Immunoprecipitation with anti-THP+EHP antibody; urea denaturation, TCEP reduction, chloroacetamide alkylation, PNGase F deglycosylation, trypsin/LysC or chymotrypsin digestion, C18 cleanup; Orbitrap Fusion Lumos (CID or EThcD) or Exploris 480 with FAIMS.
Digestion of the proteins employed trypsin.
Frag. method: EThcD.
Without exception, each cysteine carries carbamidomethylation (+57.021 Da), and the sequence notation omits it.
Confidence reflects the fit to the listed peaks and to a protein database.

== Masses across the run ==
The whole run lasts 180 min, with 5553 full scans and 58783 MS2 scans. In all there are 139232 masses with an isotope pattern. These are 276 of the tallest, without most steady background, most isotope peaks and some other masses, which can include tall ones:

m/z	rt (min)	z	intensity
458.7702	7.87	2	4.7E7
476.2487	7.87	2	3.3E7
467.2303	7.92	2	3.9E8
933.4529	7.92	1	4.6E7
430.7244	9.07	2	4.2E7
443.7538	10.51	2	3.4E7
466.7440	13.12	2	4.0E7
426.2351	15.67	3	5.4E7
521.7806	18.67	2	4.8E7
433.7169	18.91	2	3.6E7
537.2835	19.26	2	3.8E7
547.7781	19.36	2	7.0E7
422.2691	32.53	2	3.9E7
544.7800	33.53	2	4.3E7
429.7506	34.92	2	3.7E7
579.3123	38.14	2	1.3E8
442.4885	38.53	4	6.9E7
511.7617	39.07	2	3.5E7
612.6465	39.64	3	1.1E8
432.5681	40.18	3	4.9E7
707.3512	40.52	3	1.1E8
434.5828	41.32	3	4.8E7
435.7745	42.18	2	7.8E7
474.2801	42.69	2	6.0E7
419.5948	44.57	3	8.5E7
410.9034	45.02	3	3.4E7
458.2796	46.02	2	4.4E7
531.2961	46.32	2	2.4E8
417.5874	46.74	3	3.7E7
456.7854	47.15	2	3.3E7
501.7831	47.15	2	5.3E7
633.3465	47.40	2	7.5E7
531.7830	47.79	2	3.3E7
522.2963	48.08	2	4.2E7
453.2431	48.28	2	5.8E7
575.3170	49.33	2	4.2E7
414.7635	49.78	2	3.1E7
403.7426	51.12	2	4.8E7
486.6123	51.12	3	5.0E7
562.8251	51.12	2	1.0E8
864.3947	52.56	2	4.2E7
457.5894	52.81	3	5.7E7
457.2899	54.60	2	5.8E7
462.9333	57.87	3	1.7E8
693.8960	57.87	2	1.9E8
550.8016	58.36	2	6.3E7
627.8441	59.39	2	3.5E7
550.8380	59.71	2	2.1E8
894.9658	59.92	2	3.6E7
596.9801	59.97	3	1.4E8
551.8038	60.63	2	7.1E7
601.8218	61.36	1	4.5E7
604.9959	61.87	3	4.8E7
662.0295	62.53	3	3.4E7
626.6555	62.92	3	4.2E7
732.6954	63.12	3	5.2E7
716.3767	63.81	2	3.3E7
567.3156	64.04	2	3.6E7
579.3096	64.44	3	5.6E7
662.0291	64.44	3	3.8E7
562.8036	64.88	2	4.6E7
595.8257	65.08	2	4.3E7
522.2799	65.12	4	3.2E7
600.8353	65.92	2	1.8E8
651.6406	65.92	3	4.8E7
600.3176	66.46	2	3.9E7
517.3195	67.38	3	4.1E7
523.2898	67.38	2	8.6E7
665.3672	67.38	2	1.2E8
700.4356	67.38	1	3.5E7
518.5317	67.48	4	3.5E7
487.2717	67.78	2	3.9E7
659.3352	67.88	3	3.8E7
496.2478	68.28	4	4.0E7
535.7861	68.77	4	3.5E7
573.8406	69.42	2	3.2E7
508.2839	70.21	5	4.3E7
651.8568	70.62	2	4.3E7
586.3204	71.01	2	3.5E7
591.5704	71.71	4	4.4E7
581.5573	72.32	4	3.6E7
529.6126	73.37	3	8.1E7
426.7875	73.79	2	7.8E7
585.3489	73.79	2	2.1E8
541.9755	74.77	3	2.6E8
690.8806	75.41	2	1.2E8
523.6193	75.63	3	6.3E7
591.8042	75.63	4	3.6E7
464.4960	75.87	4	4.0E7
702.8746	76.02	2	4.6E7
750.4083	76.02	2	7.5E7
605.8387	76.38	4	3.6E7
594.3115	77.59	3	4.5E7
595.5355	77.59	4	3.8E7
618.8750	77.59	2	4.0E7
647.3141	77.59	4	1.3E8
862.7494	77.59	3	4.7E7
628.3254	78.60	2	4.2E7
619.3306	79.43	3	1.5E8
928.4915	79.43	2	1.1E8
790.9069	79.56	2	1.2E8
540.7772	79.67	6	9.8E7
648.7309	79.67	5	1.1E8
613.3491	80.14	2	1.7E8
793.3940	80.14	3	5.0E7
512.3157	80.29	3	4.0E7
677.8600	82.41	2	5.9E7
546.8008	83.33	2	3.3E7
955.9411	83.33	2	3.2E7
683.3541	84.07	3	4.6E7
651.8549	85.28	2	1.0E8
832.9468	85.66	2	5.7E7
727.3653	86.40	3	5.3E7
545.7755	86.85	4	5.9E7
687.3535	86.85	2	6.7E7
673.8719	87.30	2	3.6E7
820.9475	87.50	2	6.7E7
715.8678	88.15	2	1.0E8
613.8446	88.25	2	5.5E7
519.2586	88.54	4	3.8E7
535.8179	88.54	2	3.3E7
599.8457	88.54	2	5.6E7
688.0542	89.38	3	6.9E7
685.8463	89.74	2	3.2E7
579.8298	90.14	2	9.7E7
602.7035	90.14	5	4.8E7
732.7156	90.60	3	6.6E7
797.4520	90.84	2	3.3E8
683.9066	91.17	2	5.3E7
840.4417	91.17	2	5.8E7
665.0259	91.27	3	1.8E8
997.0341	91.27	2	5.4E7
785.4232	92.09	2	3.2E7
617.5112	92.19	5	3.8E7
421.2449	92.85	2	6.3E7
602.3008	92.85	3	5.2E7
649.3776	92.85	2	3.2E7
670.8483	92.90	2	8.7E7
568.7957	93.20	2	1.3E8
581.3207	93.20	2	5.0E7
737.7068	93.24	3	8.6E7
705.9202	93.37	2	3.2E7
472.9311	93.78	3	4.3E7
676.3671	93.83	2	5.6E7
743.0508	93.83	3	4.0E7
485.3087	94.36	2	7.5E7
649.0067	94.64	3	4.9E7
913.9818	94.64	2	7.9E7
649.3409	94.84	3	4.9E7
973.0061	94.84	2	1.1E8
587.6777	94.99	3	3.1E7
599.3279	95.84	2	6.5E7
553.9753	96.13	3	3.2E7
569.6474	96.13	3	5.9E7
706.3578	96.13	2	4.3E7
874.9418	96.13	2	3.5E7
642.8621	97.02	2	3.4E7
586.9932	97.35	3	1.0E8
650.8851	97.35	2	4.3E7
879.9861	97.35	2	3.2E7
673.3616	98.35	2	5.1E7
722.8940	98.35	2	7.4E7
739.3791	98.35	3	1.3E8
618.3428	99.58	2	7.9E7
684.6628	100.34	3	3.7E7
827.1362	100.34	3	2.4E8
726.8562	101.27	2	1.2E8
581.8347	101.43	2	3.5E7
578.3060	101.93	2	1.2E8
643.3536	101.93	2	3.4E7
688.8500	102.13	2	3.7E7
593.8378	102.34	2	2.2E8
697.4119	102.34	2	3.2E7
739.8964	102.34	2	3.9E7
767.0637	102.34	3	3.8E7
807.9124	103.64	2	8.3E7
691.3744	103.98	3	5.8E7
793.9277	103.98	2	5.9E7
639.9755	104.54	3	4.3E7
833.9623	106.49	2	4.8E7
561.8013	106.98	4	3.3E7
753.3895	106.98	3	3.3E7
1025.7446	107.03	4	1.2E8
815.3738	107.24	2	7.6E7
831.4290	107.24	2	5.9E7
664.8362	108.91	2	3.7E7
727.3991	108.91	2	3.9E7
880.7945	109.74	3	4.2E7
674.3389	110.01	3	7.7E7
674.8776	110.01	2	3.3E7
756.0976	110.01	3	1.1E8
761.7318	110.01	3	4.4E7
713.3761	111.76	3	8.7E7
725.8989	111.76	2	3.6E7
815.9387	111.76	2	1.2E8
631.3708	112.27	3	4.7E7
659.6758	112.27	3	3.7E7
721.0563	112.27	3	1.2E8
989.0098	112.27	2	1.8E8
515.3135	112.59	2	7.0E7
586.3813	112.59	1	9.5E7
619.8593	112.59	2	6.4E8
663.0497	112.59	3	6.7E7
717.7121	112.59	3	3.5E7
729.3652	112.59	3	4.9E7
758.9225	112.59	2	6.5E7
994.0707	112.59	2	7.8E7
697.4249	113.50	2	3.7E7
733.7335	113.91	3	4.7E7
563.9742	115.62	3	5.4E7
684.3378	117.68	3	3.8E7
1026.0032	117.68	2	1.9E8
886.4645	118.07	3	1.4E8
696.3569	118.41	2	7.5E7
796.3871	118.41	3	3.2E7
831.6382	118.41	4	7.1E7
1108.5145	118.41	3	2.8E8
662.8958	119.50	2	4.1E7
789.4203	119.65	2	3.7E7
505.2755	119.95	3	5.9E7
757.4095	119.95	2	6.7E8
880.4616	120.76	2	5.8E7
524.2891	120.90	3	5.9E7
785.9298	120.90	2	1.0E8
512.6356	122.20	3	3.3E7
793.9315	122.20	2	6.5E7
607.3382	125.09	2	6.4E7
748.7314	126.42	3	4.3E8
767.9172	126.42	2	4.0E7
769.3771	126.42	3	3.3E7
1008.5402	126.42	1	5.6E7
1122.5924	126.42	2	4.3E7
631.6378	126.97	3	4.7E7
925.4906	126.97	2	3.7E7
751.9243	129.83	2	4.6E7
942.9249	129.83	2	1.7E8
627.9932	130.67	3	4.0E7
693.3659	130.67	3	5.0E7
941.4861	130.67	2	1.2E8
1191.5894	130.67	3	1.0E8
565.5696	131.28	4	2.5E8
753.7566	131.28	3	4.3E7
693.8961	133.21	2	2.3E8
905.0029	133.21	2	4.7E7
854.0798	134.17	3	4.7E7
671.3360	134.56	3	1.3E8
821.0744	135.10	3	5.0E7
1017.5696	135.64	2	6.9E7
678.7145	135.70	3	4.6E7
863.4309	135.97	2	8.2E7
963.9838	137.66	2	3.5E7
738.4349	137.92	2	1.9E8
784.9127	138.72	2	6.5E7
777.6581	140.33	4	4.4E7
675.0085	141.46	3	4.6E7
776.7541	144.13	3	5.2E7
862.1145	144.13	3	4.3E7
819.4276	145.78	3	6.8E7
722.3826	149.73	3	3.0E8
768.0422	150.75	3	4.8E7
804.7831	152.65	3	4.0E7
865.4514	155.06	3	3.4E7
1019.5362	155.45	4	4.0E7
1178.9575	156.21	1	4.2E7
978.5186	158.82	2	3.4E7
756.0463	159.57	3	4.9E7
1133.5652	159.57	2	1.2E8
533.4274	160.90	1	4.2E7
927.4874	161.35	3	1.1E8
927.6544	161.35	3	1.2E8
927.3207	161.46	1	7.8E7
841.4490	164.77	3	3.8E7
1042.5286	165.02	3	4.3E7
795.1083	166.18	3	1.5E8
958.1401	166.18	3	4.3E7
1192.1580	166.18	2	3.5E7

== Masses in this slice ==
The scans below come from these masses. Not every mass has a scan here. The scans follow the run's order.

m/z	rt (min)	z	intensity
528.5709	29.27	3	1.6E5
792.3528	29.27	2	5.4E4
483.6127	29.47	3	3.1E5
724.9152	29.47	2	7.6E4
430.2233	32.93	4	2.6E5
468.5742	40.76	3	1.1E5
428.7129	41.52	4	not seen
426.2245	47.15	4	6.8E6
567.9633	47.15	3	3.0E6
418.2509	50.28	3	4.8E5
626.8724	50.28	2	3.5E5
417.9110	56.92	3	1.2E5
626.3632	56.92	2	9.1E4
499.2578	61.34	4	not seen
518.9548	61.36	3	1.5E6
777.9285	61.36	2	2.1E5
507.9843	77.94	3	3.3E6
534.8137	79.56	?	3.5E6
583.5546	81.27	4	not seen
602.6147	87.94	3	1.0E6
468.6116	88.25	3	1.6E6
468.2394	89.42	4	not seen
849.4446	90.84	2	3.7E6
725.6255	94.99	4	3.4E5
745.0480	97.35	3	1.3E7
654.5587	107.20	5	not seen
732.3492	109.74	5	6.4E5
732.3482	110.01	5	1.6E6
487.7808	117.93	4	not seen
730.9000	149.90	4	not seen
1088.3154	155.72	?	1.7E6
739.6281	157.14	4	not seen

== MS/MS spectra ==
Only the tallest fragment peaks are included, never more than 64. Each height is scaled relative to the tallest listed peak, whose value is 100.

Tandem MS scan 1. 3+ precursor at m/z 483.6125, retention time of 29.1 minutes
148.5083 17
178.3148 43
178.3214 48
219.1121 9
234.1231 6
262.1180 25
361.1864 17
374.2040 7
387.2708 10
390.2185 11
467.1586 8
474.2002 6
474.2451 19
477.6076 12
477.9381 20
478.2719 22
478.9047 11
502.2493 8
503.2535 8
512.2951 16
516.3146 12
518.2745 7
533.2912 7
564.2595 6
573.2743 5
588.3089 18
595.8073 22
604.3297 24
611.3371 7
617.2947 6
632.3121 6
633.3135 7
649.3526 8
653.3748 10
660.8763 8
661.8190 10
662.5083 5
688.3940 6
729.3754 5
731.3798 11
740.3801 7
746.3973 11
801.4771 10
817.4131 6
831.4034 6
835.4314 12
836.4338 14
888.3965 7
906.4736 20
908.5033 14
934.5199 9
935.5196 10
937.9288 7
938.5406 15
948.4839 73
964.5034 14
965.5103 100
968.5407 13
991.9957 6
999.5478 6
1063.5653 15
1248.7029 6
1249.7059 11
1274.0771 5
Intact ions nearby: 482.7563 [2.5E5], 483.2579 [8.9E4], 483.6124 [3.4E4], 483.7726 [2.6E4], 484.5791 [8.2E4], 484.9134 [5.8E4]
Matched peaks: y12²⁺ (660.88), z5 (512.30), z6 +H (649.35), z9 +ATL (934.52), z10 +E (1063.57), c3 +QKI (387.27), c4 +E (516.31), c6 +AT (688.39), c7 +L (801.48), c8 +H (938.54), c11 +VPN (1248.70), parent-H2O³⁺ (477.61), parent-NH3³⁺ (477.94), parent-NH3³⁺ isotope (478.27), z9 isotope (935.52)
Proposed peptide: QKIEATLHVPNAK
Reliability: 99%

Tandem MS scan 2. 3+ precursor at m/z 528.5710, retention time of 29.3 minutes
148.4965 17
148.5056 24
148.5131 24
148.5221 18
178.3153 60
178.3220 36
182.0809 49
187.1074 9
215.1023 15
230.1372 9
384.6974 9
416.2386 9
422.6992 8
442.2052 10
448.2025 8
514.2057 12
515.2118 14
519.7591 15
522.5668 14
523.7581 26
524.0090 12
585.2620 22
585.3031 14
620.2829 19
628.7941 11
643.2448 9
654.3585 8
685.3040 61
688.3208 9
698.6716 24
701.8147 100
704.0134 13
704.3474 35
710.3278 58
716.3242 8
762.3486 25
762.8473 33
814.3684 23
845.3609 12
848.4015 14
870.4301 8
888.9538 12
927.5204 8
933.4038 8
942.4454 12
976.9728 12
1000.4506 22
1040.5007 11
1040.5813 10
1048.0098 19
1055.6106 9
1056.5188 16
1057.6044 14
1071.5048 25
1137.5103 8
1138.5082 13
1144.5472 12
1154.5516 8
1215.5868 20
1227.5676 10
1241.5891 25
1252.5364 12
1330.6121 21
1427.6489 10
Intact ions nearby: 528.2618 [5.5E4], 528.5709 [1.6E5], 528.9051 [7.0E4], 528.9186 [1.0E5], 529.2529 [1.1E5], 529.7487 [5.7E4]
Matched peaks: y1 +Y (182.08), y11²⁺ (685.30), z4 (514.21), z5 +E (643.24), z8 +TQK (1000.45), z9 +H (1137.51), z10 +D (1252.54), b2 +DV (215.10), b11²⁺ (620.28), b12²⁺ +Y (701.81), c4 (448.20), c5 +H (585.26), c7 +TQ (814.37), c9 +KE (1071.50), c11²⁺ +NA (628.79), c12²⁺ +Y (710.33), z4+H (515.21), z9+H (1138.51), a2 (187.11), parent-H2O³⁺ (522.57)
Proposed peptide: DVTDHTQKENAYY
Reliability: 99%

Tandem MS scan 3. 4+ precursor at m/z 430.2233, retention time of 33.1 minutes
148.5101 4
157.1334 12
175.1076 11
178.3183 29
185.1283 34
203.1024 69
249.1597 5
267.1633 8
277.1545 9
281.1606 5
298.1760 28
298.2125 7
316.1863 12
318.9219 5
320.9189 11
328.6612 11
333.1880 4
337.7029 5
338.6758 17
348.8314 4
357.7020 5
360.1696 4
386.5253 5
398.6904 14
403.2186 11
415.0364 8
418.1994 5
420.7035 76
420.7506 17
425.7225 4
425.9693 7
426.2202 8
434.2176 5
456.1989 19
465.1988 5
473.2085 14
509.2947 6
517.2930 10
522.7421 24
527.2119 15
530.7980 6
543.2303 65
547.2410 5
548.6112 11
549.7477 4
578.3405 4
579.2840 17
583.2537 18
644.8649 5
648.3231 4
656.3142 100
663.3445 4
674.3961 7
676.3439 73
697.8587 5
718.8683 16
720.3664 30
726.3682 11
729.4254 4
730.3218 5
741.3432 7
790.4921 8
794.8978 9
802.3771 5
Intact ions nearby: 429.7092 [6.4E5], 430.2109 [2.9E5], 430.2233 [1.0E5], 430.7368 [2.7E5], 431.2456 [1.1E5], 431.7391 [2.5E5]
Matched peaks: y8²⁺ (473.21), y9²⁺ +V (522.74), y9³⁺ (348.83), y10²⁺ +L (579.28), y10³⁺ (386.53), z8²⁺ (465.20), z13²⁺ (718.87), b5²⁺ (281.16), b6 +L (674.40), b6²⁺ (337.70), c5 (578.34), c7 +LV (790.49), c9²⁺ +NE (517.29), c11²⁺ +DM[+15.9949] (648.32), c12²⁺ +V (697.86), c13²⁺ +G (726.37), c14²⁺ +H (794.90), parent-H2O⁴⁺ (425.72), parent-NH3⁴⁺ (425.97), parent-NH3⁴⁺ isotope (426.22)
Proposed peptide: QHVPVLVNEDM[+15.9949]VGHK
Reliability: 99%

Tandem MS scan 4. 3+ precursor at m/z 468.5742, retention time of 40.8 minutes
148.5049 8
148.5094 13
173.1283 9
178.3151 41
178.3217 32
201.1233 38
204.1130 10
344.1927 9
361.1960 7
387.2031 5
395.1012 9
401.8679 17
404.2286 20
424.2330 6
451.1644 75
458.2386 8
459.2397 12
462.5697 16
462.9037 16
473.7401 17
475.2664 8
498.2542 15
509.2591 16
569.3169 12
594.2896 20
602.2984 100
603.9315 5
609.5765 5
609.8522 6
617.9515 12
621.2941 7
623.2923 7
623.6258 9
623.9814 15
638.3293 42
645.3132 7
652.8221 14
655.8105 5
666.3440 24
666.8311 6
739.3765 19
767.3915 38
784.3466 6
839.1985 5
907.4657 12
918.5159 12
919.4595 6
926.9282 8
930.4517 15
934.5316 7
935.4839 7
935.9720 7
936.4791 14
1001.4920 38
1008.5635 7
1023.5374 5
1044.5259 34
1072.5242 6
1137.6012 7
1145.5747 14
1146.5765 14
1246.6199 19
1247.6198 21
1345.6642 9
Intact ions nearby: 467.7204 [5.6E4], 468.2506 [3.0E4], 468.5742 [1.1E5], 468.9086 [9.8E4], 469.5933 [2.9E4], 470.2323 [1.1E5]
Matched peaks: y8²⁺ (473.74), y9²⁺ +A (509.26), y10²⁺ +W (602.30), y10³⁺ (401.87), y11²⁺ +T (652.82), z3 +TTR (361.20), z4 +H (498.25), z6 +AP (666.34), z7 +T (767.39), z8 +Y (930.45), z9 +A (1001.49), z10²⁺ +W (594.29), b2 +VT (201.12), b3 +W (387.20), b4 +A (458.24), c3 +VTW (404.23), c4 +A (475.27), c5 +Y (638.33), c6 +T (739.38), c8 +AP (907.47), c9 +H (1044.53), c10 +T (1145.57), c11 +T (1246.62), a2 (173.13), parent-H2O³⁺ (462.57), parent-H2O³⁺ isotope (462.90), c10 isotope (1146.58), c11 isotope (1247.62)
Proposed peptide: VTWAYTAPHTTR
Reliability: 99%

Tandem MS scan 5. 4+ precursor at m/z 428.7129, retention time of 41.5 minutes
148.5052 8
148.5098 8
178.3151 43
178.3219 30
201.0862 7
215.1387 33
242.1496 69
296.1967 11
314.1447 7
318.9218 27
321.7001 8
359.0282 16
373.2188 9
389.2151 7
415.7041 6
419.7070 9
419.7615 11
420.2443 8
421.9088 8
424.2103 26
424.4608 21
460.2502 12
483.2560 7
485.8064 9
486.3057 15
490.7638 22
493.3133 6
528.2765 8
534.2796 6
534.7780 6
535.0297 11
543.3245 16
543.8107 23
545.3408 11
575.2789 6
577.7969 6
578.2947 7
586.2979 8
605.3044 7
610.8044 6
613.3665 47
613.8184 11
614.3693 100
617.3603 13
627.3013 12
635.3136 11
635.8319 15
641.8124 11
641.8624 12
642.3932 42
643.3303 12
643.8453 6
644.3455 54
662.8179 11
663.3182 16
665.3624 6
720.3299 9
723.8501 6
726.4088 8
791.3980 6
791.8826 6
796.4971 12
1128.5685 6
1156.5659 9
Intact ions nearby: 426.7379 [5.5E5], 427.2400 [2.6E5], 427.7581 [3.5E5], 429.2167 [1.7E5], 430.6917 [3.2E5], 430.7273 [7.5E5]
Matched peaks: y8²⁺ (490.76), y9²⁺ +S (534.28), y10²⁺ +S (577.80), y11²⁺ +D (635.31), z11²⁺ (627.30), z12²⁺ +A (662.82), z13²⁺ +D (720.33), c4 (389.22), c5 +A (460.25), c6 +D (575.28), c13²⁺ (641.81), c15²⁺ +YH (791.88), b7-H2O²⁺ (314.14), parent-H2O⁴⁺ (424.21), parent-NH3⁴⁺ (424.46), y9²⁺ isotope (534.78), y10²⁺ isotope (578.29), z12²⁺ isotope (663.32)
Proposed peptide: KGADADSSYVASLYHK
Reliability: 99%

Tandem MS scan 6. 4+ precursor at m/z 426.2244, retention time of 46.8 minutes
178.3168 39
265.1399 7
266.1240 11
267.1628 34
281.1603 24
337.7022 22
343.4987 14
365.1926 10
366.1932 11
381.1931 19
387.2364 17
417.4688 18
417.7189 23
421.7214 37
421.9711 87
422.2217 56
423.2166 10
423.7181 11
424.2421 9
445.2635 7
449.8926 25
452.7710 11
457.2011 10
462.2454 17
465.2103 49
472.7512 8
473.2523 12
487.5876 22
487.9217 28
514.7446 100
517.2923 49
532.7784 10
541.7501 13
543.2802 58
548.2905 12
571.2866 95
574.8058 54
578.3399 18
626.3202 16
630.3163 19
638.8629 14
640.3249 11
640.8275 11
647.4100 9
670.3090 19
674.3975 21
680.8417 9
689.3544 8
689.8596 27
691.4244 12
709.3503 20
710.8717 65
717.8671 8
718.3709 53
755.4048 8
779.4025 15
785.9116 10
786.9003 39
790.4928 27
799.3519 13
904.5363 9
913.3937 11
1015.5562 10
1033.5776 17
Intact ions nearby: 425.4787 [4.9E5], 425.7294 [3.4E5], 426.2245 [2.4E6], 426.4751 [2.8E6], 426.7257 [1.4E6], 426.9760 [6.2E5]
Relative to scan 3, this peptide measures about 16.00 Da lighter. Shared peaks include scan 3's b5²⁺, b6, b6²⁺, c5, c7 and c9²⁺. Shifted by that mass, divided by the ion's charge: that scan's c11²⁺ to 640.32, c12²⁺ to 689.86, c13²⁺ to 718.37, c14²⁺ to 786.90, y8²⁺ to 465.21.
Matched peaks: y8²⁺ (465.21), y9²⁺ +V (514.74), y9³⁺ (343.50), y10²⁺ +L (571.29), y10³⁺ (381.19), z4 (424.24), z6 +DM (670.31), z7 +E (799.35), z8 +N (913.39), z8²⁺ (457.20), z13²⁺ (710.87), z14²⁺ +H (779.40), b2 +QH (266.12), b3 +V (365.19), b4 +P (462.25), b5²⁺ +V (281.16), b6 +L (674.40), b6²⁺ (337.70), b7²⁺ +V (387.24), c5 (578.34), c6 +L (691.42), c7 +V (790.49), c8 +N (904.54), c8²⁺ (452.77), c9 +E (1033.58), c9²⁺ (517.29), c10²⁺ +D (574.81), c11²⁺ +M (640.32), c12²⁺ +V (689.86), c13²⁺ +G (718.37), c14²⁺ +H (786.90), parent-H2O⁴⁺ (421.72), parent-NH3⁴⁺ (421.97), parent-NH3⁴⁺ isotope (422.22), c11²⁺ isotope (640.83)
Proposed peptide: QHVPVLVNEDMVGHK
Reliability: 99%

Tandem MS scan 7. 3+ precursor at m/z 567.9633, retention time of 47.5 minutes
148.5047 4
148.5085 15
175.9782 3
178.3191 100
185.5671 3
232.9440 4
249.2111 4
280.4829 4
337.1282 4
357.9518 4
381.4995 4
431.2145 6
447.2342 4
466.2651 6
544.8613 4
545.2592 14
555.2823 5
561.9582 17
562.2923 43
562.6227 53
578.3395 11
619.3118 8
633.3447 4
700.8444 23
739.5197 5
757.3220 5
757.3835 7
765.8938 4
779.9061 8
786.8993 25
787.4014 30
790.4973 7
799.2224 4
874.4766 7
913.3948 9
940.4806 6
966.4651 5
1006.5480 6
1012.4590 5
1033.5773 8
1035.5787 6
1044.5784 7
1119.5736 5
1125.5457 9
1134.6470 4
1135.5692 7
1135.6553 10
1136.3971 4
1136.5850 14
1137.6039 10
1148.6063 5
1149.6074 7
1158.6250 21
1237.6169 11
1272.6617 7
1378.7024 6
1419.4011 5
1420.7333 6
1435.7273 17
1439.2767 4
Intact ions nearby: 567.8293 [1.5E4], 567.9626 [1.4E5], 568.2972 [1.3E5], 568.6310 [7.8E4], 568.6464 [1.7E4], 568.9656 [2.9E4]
Same neutral mass as scan 6, in a different charge state. The peaks in common include that scan's c5, c7, c9, c14²⁺ and z8.
Matched peaks: z5 (555.28), z8 +NED (913.39), z9 +V (1012.46), z10 +L (1125.55), z13 +VPV (1420.73), c5 (578.34), c7 +LV (790.50), c9 +NE (1033.58), c10 +D (1148.61), c12 +MV (1378.70), c13 +G (1435.73), c14²⁺ +H (786.90), parent-H2O³⁺ (561.96), c14²⁺ isotope (787.40), c10 isotope (1149.61)
Proposed peptide: QHVPVLVNEDMVGHK
Reliability: 99%

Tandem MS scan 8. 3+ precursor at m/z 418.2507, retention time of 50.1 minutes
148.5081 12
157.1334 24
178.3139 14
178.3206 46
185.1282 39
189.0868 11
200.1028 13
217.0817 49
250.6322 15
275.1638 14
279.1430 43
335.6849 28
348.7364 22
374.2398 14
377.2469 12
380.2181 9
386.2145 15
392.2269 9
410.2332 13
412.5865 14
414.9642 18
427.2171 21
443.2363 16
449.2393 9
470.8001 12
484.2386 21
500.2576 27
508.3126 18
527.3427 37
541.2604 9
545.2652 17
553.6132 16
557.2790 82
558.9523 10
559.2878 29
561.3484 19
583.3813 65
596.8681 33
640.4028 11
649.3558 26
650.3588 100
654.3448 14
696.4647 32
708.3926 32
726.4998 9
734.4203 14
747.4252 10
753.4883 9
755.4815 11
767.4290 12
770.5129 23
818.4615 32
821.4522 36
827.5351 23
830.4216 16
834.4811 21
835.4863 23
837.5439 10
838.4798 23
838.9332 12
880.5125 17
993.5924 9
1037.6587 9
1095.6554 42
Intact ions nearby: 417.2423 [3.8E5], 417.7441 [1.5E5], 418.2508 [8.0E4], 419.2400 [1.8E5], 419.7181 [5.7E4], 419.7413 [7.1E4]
Matched peaks: y3 +PNR (386.21), y4 +G (443.24), y5 +G (500.26), y5²⁺ (250.63), y6 +G (557.28), y6²⁺ (279.14), y7²⁺ +L (335.68), y8²⁺ +I (392.23), z4 (427.22), z5 +G (484.24), z6 +G (541.26), z7 +L (654.34), z8 +I (767.43), z9 +I (880.51), z10 +I (993.59), z11²⁺ +K (561.35), b5 (583.38), b6 +L (696.46), b6²⁺ (348.74), b7 +G (753.49), b7²⁺ (377.25), c3 +DKI (374.24), c7 (770.51), c8 +G (827.54), c11 +GPN (1095.66)
Proposed peptide: DKIIILGGGPNR
Reliability: 99%

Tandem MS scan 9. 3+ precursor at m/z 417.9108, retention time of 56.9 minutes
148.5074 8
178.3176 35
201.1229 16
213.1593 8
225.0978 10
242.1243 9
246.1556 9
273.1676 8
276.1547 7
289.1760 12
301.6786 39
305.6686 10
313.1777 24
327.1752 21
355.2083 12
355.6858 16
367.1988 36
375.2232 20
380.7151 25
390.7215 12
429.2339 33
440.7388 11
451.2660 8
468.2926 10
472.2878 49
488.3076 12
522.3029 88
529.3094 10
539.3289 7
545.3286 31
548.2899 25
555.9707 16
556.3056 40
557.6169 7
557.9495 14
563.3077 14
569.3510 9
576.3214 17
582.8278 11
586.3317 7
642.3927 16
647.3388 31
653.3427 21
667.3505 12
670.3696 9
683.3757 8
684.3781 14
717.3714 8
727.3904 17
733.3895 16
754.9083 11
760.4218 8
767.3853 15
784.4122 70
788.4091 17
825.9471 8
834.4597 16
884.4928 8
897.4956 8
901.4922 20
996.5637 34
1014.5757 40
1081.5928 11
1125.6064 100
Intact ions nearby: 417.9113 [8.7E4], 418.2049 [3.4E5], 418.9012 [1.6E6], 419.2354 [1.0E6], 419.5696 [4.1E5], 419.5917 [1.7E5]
Matched peaks: y4 (472.29), y6 +GL (642.39), z5 (569.35), b5²⁺ (305.67), b6 +G (667.35), b7²⁺ +L (390.72), c6 (684.38), c8 +LS (884.49), c9-H (996.56)
Proposed peptide: RPDIQGLSLPR
Reliability: 90%
Probable second peptide in the scan: SHLLAMGGLVEK, 3+, precursor 418.90. Ions: b2 (225.10), y2 (276.15), y3 (375.22), b4 (451.27), y4 (488.31), b5 (522.30), y5 (545.33), b6 (653.34), y7 (733.39), b8 (767.39)

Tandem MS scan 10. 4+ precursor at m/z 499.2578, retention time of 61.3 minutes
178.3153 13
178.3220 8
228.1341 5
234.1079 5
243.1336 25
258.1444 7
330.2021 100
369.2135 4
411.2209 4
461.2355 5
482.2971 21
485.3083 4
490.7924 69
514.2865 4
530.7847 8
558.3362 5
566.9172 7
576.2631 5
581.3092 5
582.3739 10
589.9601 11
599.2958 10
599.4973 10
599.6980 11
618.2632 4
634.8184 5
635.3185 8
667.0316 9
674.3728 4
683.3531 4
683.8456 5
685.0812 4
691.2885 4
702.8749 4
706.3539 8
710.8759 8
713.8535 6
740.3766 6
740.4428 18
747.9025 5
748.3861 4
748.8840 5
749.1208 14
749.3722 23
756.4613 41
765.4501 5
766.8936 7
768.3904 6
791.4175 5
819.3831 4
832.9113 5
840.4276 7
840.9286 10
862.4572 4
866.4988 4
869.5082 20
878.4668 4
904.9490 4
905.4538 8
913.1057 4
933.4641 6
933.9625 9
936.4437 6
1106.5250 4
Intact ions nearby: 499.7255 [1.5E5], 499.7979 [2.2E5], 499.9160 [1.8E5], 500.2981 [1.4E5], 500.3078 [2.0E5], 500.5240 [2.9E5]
Matched peaks: y14²⁺ (840.43), z6 (706.35), z8 +TE (936.44), z12²⁺ (710.88), z13²⁺ +D (768.39), b2 +NL (228.13), b13-H2O²⁺ (748.88), b13-NH3²⁺ (749.37), y14²⁺ isotope (840.93)
Proposed peptide: NLSQDDKLKTELEFEGK
Reliability: 90%

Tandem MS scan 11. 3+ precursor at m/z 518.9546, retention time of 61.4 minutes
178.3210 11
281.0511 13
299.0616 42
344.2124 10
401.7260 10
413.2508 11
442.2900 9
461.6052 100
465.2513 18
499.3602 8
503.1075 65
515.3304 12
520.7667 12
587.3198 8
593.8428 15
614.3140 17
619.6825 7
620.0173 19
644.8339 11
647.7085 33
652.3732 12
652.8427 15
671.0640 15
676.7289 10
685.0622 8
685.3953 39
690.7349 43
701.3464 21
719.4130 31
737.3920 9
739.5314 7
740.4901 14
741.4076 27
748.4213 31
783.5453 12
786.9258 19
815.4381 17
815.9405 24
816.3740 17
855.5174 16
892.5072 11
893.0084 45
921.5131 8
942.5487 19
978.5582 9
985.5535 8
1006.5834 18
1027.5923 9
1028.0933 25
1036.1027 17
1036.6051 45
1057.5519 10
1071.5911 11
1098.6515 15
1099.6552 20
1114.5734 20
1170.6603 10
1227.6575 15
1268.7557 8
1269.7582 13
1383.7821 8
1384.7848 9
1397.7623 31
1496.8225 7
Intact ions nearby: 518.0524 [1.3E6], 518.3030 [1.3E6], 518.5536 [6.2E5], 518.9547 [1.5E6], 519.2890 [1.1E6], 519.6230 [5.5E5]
Matched peaks: y5 (515.33), y11²⁺ (593.84), y13³⁺ +PV (461.61), z4 (442.29), z7 +KIG (740.49), z8 +D (855.52), z9 +S (942.55), z10 +E (1071.59), z11 +V (1170.66), z14²⁺ +DPV (741.41), b10²⁺ (520.77), c6 (614.31), c7 +S (701.35), c8 +D (816.37), c10 +KI (1057.55), c11 +G (1114.57), c12 +I (1227.66), c14 +AV (1397.76)
Proposed peptide: GDPVVESDKIGIAVR
Reliability: 99%

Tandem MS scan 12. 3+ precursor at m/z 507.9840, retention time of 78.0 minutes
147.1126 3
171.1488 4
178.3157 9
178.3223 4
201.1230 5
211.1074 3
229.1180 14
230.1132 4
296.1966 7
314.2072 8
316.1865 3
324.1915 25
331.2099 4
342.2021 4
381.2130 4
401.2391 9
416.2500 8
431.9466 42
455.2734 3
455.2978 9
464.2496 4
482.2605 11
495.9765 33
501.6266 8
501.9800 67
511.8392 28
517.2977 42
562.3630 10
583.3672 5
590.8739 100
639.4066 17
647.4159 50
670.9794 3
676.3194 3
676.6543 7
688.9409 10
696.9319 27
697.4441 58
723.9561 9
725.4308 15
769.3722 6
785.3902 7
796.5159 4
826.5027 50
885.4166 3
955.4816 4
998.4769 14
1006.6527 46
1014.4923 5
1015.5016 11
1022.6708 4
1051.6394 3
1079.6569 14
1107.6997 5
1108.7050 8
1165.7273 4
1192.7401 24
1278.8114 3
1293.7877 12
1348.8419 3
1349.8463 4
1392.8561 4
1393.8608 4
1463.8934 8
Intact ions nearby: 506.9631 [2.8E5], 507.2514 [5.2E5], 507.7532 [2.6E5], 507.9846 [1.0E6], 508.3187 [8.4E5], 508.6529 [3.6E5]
Matched peaks: y1 +K (147.11), y8²⁺ (455.30), y9 +L (1022.67), y9²⁺ (511.84), y10²⁺ +T (562.36), y11²⁺ +G (590.87), y12²⁺ +I (647.42), y12³⁺ (431.95), z3 +TVK (331.21), z6 +RPL (697.44), z7 +V (796.52), z9 +LP (1006.65), z10 +T (1107.70), z12²⁺ +IG (639.41), z13²⁺ +V (688.94), b2 +EV (229.12), b3 +I (342.20), c4 (416.25), c5 +T (517.30), c8 +LPV (826.50), c10 +RP (1079.66), c11 +L (1192.74), c12 +T (1293.79), c13 +V (1392.86), c13²⁺ (696.93), z10+H (1108.71), z11+H (1165.73), z12+H (1278.81), b2-H2O (211.11), b3-H2O (324.19), b4-H2O (381.21), b5-H2O (482.26), a2 (201.12), a3 (314.21), parent-H2O³⁺ (501.98), c13 isotope (1393.86)
Proposed peptide: EVIGTLPVRPLTVK
Reliability: 75%
Other candidates: EVLGTLPVRPLTVK (25%)

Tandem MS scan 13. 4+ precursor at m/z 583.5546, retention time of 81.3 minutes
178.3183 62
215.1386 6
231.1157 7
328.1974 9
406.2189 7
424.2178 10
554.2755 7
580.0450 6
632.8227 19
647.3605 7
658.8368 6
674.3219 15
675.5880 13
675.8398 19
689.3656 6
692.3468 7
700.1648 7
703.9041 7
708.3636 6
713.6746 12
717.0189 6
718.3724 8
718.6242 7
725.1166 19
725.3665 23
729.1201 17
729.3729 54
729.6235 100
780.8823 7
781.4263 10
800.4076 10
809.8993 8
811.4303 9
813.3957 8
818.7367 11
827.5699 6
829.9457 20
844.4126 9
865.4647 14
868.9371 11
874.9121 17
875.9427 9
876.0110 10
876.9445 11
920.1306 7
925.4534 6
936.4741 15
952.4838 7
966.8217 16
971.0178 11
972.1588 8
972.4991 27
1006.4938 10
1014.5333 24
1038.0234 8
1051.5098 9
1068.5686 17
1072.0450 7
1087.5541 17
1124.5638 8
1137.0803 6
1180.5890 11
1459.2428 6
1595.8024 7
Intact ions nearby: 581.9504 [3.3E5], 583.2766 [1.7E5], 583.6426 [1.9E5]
Matched peaks: z6 (674.32), z11²⁺ (632.82), z12²⁺ +L (689.37), z14²⁺ +AL (781.43), z17²⁺ +EIH (971.02), z18²⁺ +S (1014.53), z19²⁺ +D (1072.05), c10 (1068.57), c12²⁺ +KP (647.36), c13²⁺ +L (703.90), c15²⁺ +DH (829.95), c16²⁺ +A (865.46), c19²⁺ +DTE (1038.02), c19³⁺ (692.35), c20²⁺ +V (1087.55), c20³⁺ (725.37)
Proposed peptide: TADSEIHALLKPLDHADTEVR
Reliability: 99%

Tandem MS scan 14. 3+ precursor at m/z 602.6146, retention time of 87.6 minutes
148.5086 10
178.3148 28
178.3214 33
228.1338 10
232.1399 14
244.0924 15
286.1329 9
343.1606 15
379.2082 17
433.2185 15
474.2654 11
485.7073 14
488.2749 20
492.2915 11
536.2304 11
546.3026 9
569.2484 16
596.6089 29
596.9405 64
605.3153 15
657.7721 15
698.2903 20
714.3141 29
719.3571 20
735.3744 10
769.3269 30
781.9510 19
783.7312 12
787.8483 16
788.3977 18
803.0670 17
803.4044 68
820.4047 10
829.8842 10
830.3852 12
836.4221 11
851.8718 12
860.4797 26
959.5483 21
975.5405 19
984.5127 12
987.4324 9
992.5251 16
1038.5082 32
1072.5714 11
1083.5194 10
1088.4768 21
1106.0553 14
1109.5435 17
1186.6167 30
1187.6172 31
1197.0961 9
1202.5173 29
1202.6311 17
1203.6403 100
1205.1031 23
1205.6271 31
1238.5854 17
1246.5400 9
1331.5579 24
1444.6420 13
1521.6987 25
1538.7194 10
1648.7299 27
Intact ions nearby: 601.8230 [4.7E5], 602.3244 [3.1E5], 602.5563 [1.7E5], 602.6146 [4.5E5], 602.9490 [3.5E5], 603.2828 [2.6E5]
Matched peaks: y2 +GR (232.14), y3 +F (379.21), y4 +L (492.29), y6 +NE (735.37), y7 +T (836.42), z5 (605.32), z6 +N (719.36), z7 +T (820.40), z9 +AF (1038.51), z10 +A (1109.54), z11 +E (1238.59), z14 +GPE (1521.70), z15²⁺ +H (829.88), b9²⁺ (485.71), b10²⁺ +T (536.23), b12²⁺ +NE (657.77), b13²⁺ +L (714.31), b14²⁺ +F (787.85), c2 +MH (286.13), c5 +GPE (569.25), c6 +E (698.29), c7 +A (769.33), c9 +AF (987.43), c10 +T (1088.48), c11 +N (1202.52), c12 +E (1331.56), c13 +L (1444.64), c15 +FG (1648.73), parent-H2O³⁺ (596.61), parent-NH3³⁺ (596.94), int. NE (244.09), z15²⁺ isotope (830.39)
Proposed peptide: MHGPEEAAFTNELFGR
Reliability: 99%

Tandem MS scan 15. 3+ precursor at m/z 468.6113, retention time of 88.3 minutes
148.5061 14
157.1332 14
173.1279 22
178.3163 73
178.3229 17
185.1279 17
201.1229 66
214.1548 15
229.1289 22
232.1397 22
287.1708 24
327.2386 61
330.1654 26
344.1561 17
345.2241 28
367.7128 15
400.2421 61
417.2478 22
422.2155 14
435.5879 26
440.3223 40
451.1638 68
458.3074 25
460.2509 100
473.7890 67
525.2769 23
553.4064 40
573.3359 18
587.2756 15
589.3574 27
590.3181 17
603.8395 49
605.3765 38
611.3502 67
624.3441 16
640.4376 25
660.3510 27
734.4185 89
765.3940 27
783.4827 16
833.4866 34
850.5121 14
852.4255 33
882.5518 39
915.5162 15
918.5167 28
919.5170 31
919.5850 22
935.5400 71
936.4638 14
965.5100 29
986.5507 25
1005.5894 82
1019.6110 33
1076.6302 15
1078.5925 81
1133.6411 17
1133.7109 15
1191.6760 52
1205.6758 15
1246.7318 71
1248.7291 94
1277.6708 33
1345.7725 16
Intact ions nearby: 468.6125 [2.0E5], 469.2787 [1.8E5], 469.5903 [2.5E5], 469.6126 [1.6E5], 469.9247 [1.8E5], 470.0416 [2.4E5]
Matched peaks: y3 +GLR (345.22), y12³⁺ (435.59), z4 (400.24), z7 +MPH (765.39), z8 +S (852.43), z9 +I (965.51), z10 +L (1078.59), z11 +L (1191.68), c2 +VP (214.15), c3 +L (327.24), c4 +L (440.32), c5 +I (553.41), c6 +S (640.44), c9 +MPH (1005.59), c10 +A (1076.63), c11 +G (1133.64), c12 +L (1246.73), b8-H2O (833.49)
Proposed peptide: VPLLISMPHAGLR
Reliability: 99%

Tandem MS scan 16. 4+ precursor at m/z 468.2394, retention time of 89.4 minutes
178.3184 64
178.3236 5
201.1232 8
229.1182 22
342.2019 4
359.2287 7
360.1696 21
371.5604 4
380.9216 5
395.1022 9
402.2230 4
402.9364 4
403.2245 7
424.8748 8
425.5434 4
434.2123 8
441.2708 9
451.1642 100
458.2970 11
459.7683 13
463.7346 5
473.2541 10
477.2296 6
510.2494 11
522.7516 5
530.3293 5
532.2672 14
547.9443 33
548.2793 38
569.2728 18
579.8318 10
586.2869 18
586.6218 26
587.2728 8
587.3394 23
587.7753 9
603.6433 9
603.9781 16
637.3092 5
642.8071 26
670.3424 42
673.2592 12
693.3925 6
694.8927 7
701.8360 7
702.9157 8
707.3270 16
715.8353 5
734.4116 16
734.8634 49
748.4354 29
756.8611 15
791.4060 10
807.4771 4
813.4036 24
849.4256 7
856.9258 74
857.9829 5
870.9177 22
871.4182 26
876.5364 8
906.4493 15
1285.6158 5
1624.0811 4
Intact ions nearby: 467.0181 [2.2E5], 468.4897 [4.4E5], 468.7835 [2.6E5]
Matched peaks: y10³⁺ (434.21), y11³⁺ +E (477.23), y12³⁺ +V (510.25), y13³⁺ +L (547.94), y14³⁺ +D (586.29), z3 +LMR (403.22), z4 +E (532.27), z9²⁺ (569.27), z10²⁺ +F (642.81), z11²⁺ +E (707.33), z12²⁺ +V (756.86), z13²⁺ +L (813.40), z14²⁺ +D (870.92), b2 +ID (229.12), b3 +L (342.20), b4 +V (441.27), c3 +IDL (359.23), c4 +V (458.30), c5 +E (587.34), c6 +F (734.41), c11²⁺ (670.34), c12²⁺ +E (734.86), c13²⁺ +L (791.41), c14²⁺ +M (856.93), z10+H (1285.62), a2 (201.12), parent-H2O⁴⁺ (463.73), y13³⁺ isotope (548.28), y14³⁺ isotope (586.62), z14²⁺ isotope (871.42)
Proposed peptide: IDLVEFHPAYHELMR
Reliability: 99%

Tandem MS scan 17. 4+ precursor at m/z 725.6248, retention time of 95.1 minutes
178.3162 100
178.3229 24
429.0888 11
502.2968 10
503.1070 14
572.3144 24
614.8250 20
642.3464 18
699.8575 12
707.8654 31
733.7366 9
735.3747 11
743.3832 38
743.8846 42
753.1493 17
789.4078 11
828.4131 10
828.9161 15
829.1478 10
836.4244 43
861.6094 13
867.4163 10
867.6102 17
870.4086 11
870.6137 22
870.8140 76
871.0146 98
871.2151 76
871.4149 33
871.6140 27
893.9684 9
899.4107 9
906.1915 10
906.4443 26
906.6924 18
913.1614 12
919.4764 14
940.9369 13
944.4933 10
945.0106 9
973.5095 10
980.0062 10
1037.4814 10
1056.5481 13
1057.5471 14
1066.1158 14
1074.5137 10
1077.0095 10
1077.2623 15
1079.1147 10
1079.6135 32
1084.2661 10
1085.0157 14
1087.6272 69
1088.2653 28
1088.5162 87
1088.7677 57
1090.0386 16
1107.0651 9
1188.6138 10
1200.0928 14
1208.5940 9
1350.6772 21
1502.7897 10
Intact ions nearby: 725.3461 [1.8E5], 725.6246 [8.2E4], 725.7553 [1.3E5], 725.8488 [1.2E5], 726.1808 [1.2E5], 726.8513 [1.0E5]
Matched peaks: y11²⁺ (642.35), y14²⁺ +WAM (836.42), z12²⁺ (699.86), z13²⁺ +A (735.37), z14²⁺ +W (828.41), z18²⁺ (1056.55), z19²⁺ +T (1107.07), z21²⁺ +EG (1200.09), b12²⁺ (614.83), b13²⁺ +W (707.87), b14²⁺ +A (743.38), c5 (502.30), c8 +EGT (789.41), c14 (1502.79), c19²⁺ (1057.55), z8+H (944.49), b14²⁺ isotope (743.88), z14²⁺ isotope (828.92)
Proposed peptide: EAGVKEGTEITLWAMPVQRPYNPNAK
Reliability: 90%

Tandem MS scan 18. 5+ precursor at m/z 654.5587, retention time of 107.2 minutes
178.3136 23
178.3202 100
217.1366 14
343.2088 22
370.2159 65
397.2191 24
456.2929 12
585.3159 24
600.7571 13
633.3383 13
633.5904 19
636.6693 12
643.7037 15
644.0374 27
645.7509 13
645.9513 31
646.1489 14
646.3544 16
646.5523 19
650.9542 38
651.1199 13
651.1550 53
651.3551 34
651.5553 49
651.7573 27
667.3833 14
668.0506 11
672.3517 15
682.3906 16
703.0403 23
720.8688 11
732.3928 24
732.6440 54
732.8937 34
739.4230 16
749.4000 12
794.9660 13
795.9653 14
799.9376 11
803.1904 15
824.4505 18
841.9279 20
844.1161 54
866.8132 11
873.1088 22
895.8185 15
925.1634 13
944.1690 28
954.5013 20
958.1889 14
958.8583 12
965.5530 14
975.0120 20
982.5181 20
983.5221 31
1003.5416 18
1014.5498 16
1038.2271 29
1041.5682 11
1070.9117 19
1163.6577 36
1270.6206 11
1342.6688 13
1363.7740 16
Matched peaks: y3 +PAR (343.21), y4 +L (456.29), y6 +PW (739.42), y6²⁺ (370.22), z7 (824.45), z18²⁺ (1003.54), z19³⁺ +T (703.04), z24³⁺ (866.81), z25³⁺ +S (895.82), b24³⁺ (844.12), c5 (585.32), c6 +S (672.35), c11 (1163.66), c13 +TV (1363.77), c13²⁺ (682.39), c15²⁺ +KP (794.97), c18³⁺ +KPD (643.70), c19³⁺ +A (667.38), c26³⁺ (944.17), z12+H (1342.67), a2 (217.14), parent-H2O⁵⁺ (650.95), parent-NH3⁵⁺ (651.16), c18³⁺ isotope (644.04), parent-NH3⁵⁺ isotope (651.36), parent-NH3⁵⁺ 2nd isotope (651.56), parent-NH3⁵⁺ 3rd isotope (651.76)
Proposed peptide: MIHVSSAPLPLTVKPKPDAYPADTPWLPAR
Reliability: 90%

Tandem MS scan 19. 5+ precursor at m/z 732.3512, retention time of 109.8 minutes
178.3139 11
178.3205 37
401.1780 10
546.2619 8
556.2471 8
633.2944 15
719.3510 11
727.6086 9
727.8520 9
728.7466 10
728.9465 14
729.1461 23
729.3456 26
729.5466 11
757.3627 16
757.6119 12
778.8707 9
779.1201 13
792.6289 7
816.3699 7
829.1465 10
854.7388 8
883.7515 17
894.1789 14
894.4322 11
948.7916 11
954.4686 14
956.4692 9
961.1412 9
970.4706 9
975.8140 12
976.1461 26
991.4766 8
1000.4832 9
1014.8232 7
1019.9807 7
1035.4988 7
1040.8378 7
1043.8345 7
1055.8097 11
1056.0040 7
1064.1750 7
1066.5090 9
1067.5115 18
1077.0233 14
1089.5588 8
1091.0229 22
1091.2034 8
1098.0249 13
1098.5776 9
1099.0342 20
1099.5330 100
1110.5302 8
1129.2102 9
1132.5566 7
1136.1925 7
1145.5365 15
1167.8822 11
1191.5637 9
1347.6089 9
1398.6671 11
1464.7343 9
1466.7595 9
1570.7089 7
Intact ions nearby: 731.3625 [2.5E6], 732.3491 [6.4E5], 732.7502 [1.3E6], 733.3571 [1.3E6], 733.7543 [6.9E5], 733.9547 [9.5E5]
Matched peaks: y5 (546.26), y6 +S (633.29), y13²⁺ (719.35), z8 (816.37), z29³⁺ (1064.18), c5 (556.25), c12 (1347.61), c27³⁺ (1014.82), c28³⁺ +S (1043.83), c29³⁺ +A (1067.51), c31³⁺ +QG (1129.21), y14-H2O²⁺ (778.87), parent-H2O⁵⁺ (728.75), parent-NH3⁵⁺ (728.95), parent-NH3⁵⁺ isotope (729.15), parent-NH3⁵⁺ 2nd isotope (729.35), parent-NH3⁵⁺ 3rd isotope (729.55)
Proposed peptide: AHNESIVFTNGCFDILHAGHVTYLEQASAQGDR
Reliability: 90%

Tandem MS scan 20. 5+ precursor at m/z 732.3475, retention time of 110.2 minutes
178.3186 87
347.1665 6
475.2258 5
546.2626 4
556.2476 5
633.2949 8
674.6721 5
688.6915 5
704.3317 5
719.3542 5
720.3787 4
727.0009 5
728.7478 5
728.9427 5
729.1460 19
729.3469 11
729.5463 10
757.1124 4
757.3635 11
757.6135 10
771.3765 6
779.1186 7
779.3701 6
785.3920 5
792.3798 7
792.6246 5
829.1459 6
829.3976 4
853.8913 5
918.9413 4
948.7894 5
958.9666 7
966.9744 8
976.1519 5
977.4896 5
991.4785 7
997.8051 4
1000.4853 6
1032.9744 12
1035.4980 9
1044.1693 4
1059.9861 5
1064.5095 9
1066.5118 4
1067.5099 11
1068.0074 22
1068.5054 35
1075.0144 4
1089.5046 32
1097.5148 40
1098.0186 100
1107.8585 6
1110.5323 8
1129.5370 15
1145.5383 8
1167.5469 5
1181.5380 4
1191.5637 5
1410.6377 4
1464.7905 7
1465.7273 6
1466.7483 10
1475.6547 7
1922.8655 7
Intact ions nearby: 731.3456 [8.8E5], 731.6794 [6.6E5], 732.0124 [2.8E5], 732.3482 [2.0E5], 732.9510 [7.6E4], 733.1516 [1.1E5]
The same precursor as scan 19 and at about the same time. Recurring here: scan 19's c5, c29³⁺, y5, y6 and y13²⁺.
Matched peaks: y3 +GDR (347.17), y4 +Q (475.23), y5 +A (546.26), y6 +S (633.29), y7 +A (704.33), y13²⁺ (719.35), z21³⁺ (771.38), c5 (556.25), c29³⁺ (1067.51), c32³⁺ +QGD (1167.55), y14-NH3²⁺ (779.37), parent-H2O⁵⁺ (728.75), parent-NH3⁵⁺ (728.94), parent-NH3⁵⁺ isotope (729.15), parent-NH3⁵⁺ 2nd isotope (729.35), parent-NH3⁵⁺ 3rd isotope (729.55)
Proposed peptide: AHNESIVFTNGCFDILHAGHVTYLEQASAQGDR
Reliability: 90%

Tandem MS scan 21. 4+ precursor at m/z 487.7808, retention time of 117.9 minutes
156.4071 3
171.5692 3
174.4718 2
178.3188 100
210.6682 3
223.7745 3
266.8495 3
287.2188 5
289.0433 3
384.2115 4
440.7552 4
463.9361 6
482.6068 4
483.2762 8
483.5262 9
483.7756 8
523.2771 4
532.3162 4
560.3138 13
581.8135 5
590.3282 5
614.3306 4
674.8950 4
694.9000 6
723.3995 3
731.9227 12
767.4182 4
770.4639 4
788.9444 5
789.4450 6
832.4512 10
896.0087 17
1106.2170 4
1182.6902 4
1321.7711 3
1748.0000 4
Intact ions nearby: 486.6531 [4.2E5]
Matched peaks: y5 (560.31), z7 (770.46), z11 (1182.69), b10²⁺ (581.81), b12²⁺ +LL (694.90), b13³⁺ +G (482.61), c2 +LR (287.22), c6 (767.42), c6²⁺ (384.21), c7²⁺ +L (440.76), c10²⁺ +LGE (590.33), c13²⁺ +LLG (731.92), c14²⁺ +N (788.94), c16²⁺ +TI (896.01), parent-H2O⁴⁺ (483.28), parent-NH3⁴⁺ (483.53), parent-NH3⁴⁺ isotope (483.78), c14²⁺ isotope (789.45)
Proposed peptide: LREDVHLLGELLGNTIR
Reliability: 99%

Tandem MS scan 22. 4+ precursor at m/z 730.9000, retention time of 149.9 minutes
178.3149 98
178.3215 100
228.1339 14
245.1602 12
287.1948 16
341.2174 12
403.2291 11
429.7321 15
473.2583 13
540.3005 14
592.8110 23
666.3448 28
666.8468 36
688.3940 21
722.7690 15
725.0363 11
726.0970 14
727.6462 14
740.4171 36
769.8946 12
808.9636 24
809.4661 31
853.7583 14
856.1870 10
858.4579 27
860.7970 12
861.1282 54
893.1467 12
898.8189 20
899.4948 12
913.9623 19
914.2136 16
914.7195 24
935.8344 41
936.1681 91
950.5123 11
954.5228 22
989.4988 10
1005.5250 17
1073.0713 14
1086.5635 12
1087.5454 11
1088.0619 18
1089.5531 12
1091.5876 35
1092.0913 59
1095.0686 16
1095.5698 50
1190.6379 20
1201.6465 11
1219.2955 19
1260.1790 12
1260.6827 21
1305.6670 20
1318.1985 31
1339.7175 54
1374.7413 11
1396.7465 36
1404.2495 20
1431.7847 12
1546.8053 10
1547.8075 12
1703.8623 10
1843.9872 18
Matched peaks: y25³⁺ (860.80), z2 +RK (287.19), z4 +AD (473.26), z7 +APV (740.42), z10²⁺ +EPL (540.30), z13²⁺ +KPA (688.39), z16²⁺ +LAG (808.96), z26³⁺ (893.15), z27³⁺ +Q (935.83), b2 +VQ (228.13), b3 +L (341.22), c2 +VQ (245.16), c11 (1190.64), c12 +D (1305.67), c15 +LAG (1546.81), c21²⁺ (1091.59), c25²⁺ (1260.68), c26²⁺ +D (1318.20), y14-NH3 (1431.78), z3+H (403.23), z16²⁺ isotope (809.47), z27³⁺ isotope (936.17), c21²⁺ isotope (1092.09), c15 isotope (1547.81)
Proposed peptide: VQLPFVMGVMADLAGKPAEPLAPVADRK
Reliability: 90%

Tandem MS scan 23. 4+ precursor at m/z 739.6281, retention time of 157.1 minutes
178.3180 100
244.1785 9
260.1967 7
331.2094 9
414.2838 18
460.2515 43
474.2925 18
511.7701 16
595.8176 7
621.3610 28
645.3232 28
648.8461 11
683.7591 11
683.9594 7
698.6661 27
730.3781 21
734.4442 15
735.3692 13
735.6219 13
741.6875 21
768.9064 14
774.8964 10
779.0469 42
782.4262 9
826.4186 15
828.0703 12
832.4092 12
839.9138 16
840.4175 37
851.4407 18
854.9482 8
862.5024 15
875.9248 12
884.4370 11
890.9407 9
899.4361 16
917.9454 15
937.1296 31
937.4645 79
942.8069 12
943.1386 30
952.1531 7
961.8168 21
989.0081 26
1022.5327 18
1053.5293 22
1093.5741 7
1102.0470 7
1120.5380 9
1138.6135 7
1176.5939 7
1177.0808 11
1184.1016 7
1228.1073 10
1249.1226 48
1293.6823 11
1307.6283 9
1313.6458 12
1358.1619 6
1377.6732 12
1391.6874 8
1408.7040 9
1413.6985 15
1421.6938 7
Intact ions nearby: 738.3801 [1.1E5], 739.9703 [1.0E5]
Matched peaks: y2 +IK (260.20), y4 +DV (474.29), y5 +F (621.36), y6 +L (734.44), y7 +Q (862.50), y8 +C (1022.53), y8²⁺ (511.77), y14²⁺ (840.42), z2 +IK (244.18), z13²⁺ (774.90), z14²⁺ +D (832.41), z15²⁺ +S (875.92), z17²⁺ +LI (989.01), z18²⁺ +E (1053.53), z21²⁺ +FPF (1249.12), z22²⁺ +E (1313.65), z23²⁺ +Q (1377.67), b12 (1391.69), b16²⁺ (917.95), b17³⁺ +V (645.32), b18³⁺ +C (698.67), b20³⁺ +QL (779.05), b21³⁺ +F (828.07), b23³⁺ +DV (899.44), b24³⁺ +I (937.13), c3 +GKQ (331.21), c4 +E (460.25), c7 +FPF (851.44), c9 +EL (1093.57), c11 +IS (1293.68), c12 +D (1408.70), c13²⁺ +K (768.91), c14²⁺ +D (826.42), c15²⁺ +E (890.94), c22²⁺ (1307.63), c24²⁺ +VI (1413.70), c24³⁺ (942.81), z12+H (1421.69), parent-NH3⁴⁺ (735.37), parent-NH3⁴⁺ isotope (735.62), b24³⁺ isotope (937.46), c24³⁺ isotope (943.14)
Proposed peptide: GKQEFPFELISDKDEAVCQLFDVIK
Reliability: 99%

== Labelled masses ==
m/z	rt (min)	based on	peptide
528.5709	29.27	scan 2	DVTDHTQKENAYY
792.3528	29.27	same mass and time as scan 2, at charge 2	DVTDHTQKENAYY
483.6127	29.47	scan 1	QKIEATLHVPNAK
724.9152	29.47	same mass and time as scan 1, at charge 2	QKIEATLHVPNAK
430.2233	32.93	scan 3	QHVPVLVNEDM[+15.9949]VGHK
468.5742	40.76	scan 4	VTWAYTAPHTTR
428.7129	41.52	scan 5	KGADADSSYVASLYHK
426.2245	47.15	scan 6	QHVPVLVNEDMVGHK
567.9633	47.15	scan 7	QHVPVLVNEDMVGHK
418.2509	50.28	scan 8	DKIIILGGGPNR
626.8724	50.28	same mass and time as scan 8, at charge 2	DKIIILGGGPNR
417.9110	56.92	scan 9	RPDIQGLSLPR
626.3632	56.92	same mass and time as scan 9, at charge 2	RPDIQGLSLPR
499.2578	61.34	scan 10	NLSQDDKLKTELEFEGK
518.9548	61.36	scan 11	GDPVVESDKIGIAVR
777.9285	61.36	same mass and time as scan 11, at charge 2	GDPVVESDKIGIAVR
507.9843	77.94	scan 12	EVIGTLPVRPLTVK (I or L uncertain)
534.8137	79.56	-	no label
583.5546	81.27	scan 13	TADSEIHALLKPLDHADTEVR
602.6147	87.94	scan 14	MHGPEEAAFTNELFGR
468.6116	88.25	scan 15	VPLLISMPHAGLR
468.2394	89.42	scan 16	IDLVEFHPAYHELMR
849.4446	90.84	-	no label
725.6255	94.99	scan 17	EAGVKEGTEITLWAMPVQRPYNPNAK
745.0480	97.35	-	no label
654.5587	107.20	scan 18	MIHVSSAPLPLTVKPKPDAYPADTPWLPAR
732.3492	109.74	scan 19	AHNESIVFTNGCFDILHAGHVTYLEQASAQGDR
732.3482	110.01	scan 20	AHNESIVFTNGCFDILHAGHVTYLEQASAQGDR
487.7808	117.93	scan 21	LREDVHLLGELLGNTIR
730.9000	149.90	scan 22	VQLPFVMGVMADLAGKPAEPLAPVADRK
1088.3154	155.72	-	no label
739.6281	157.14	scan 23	GKQEFPFELISDKDEAVCQLFDVIK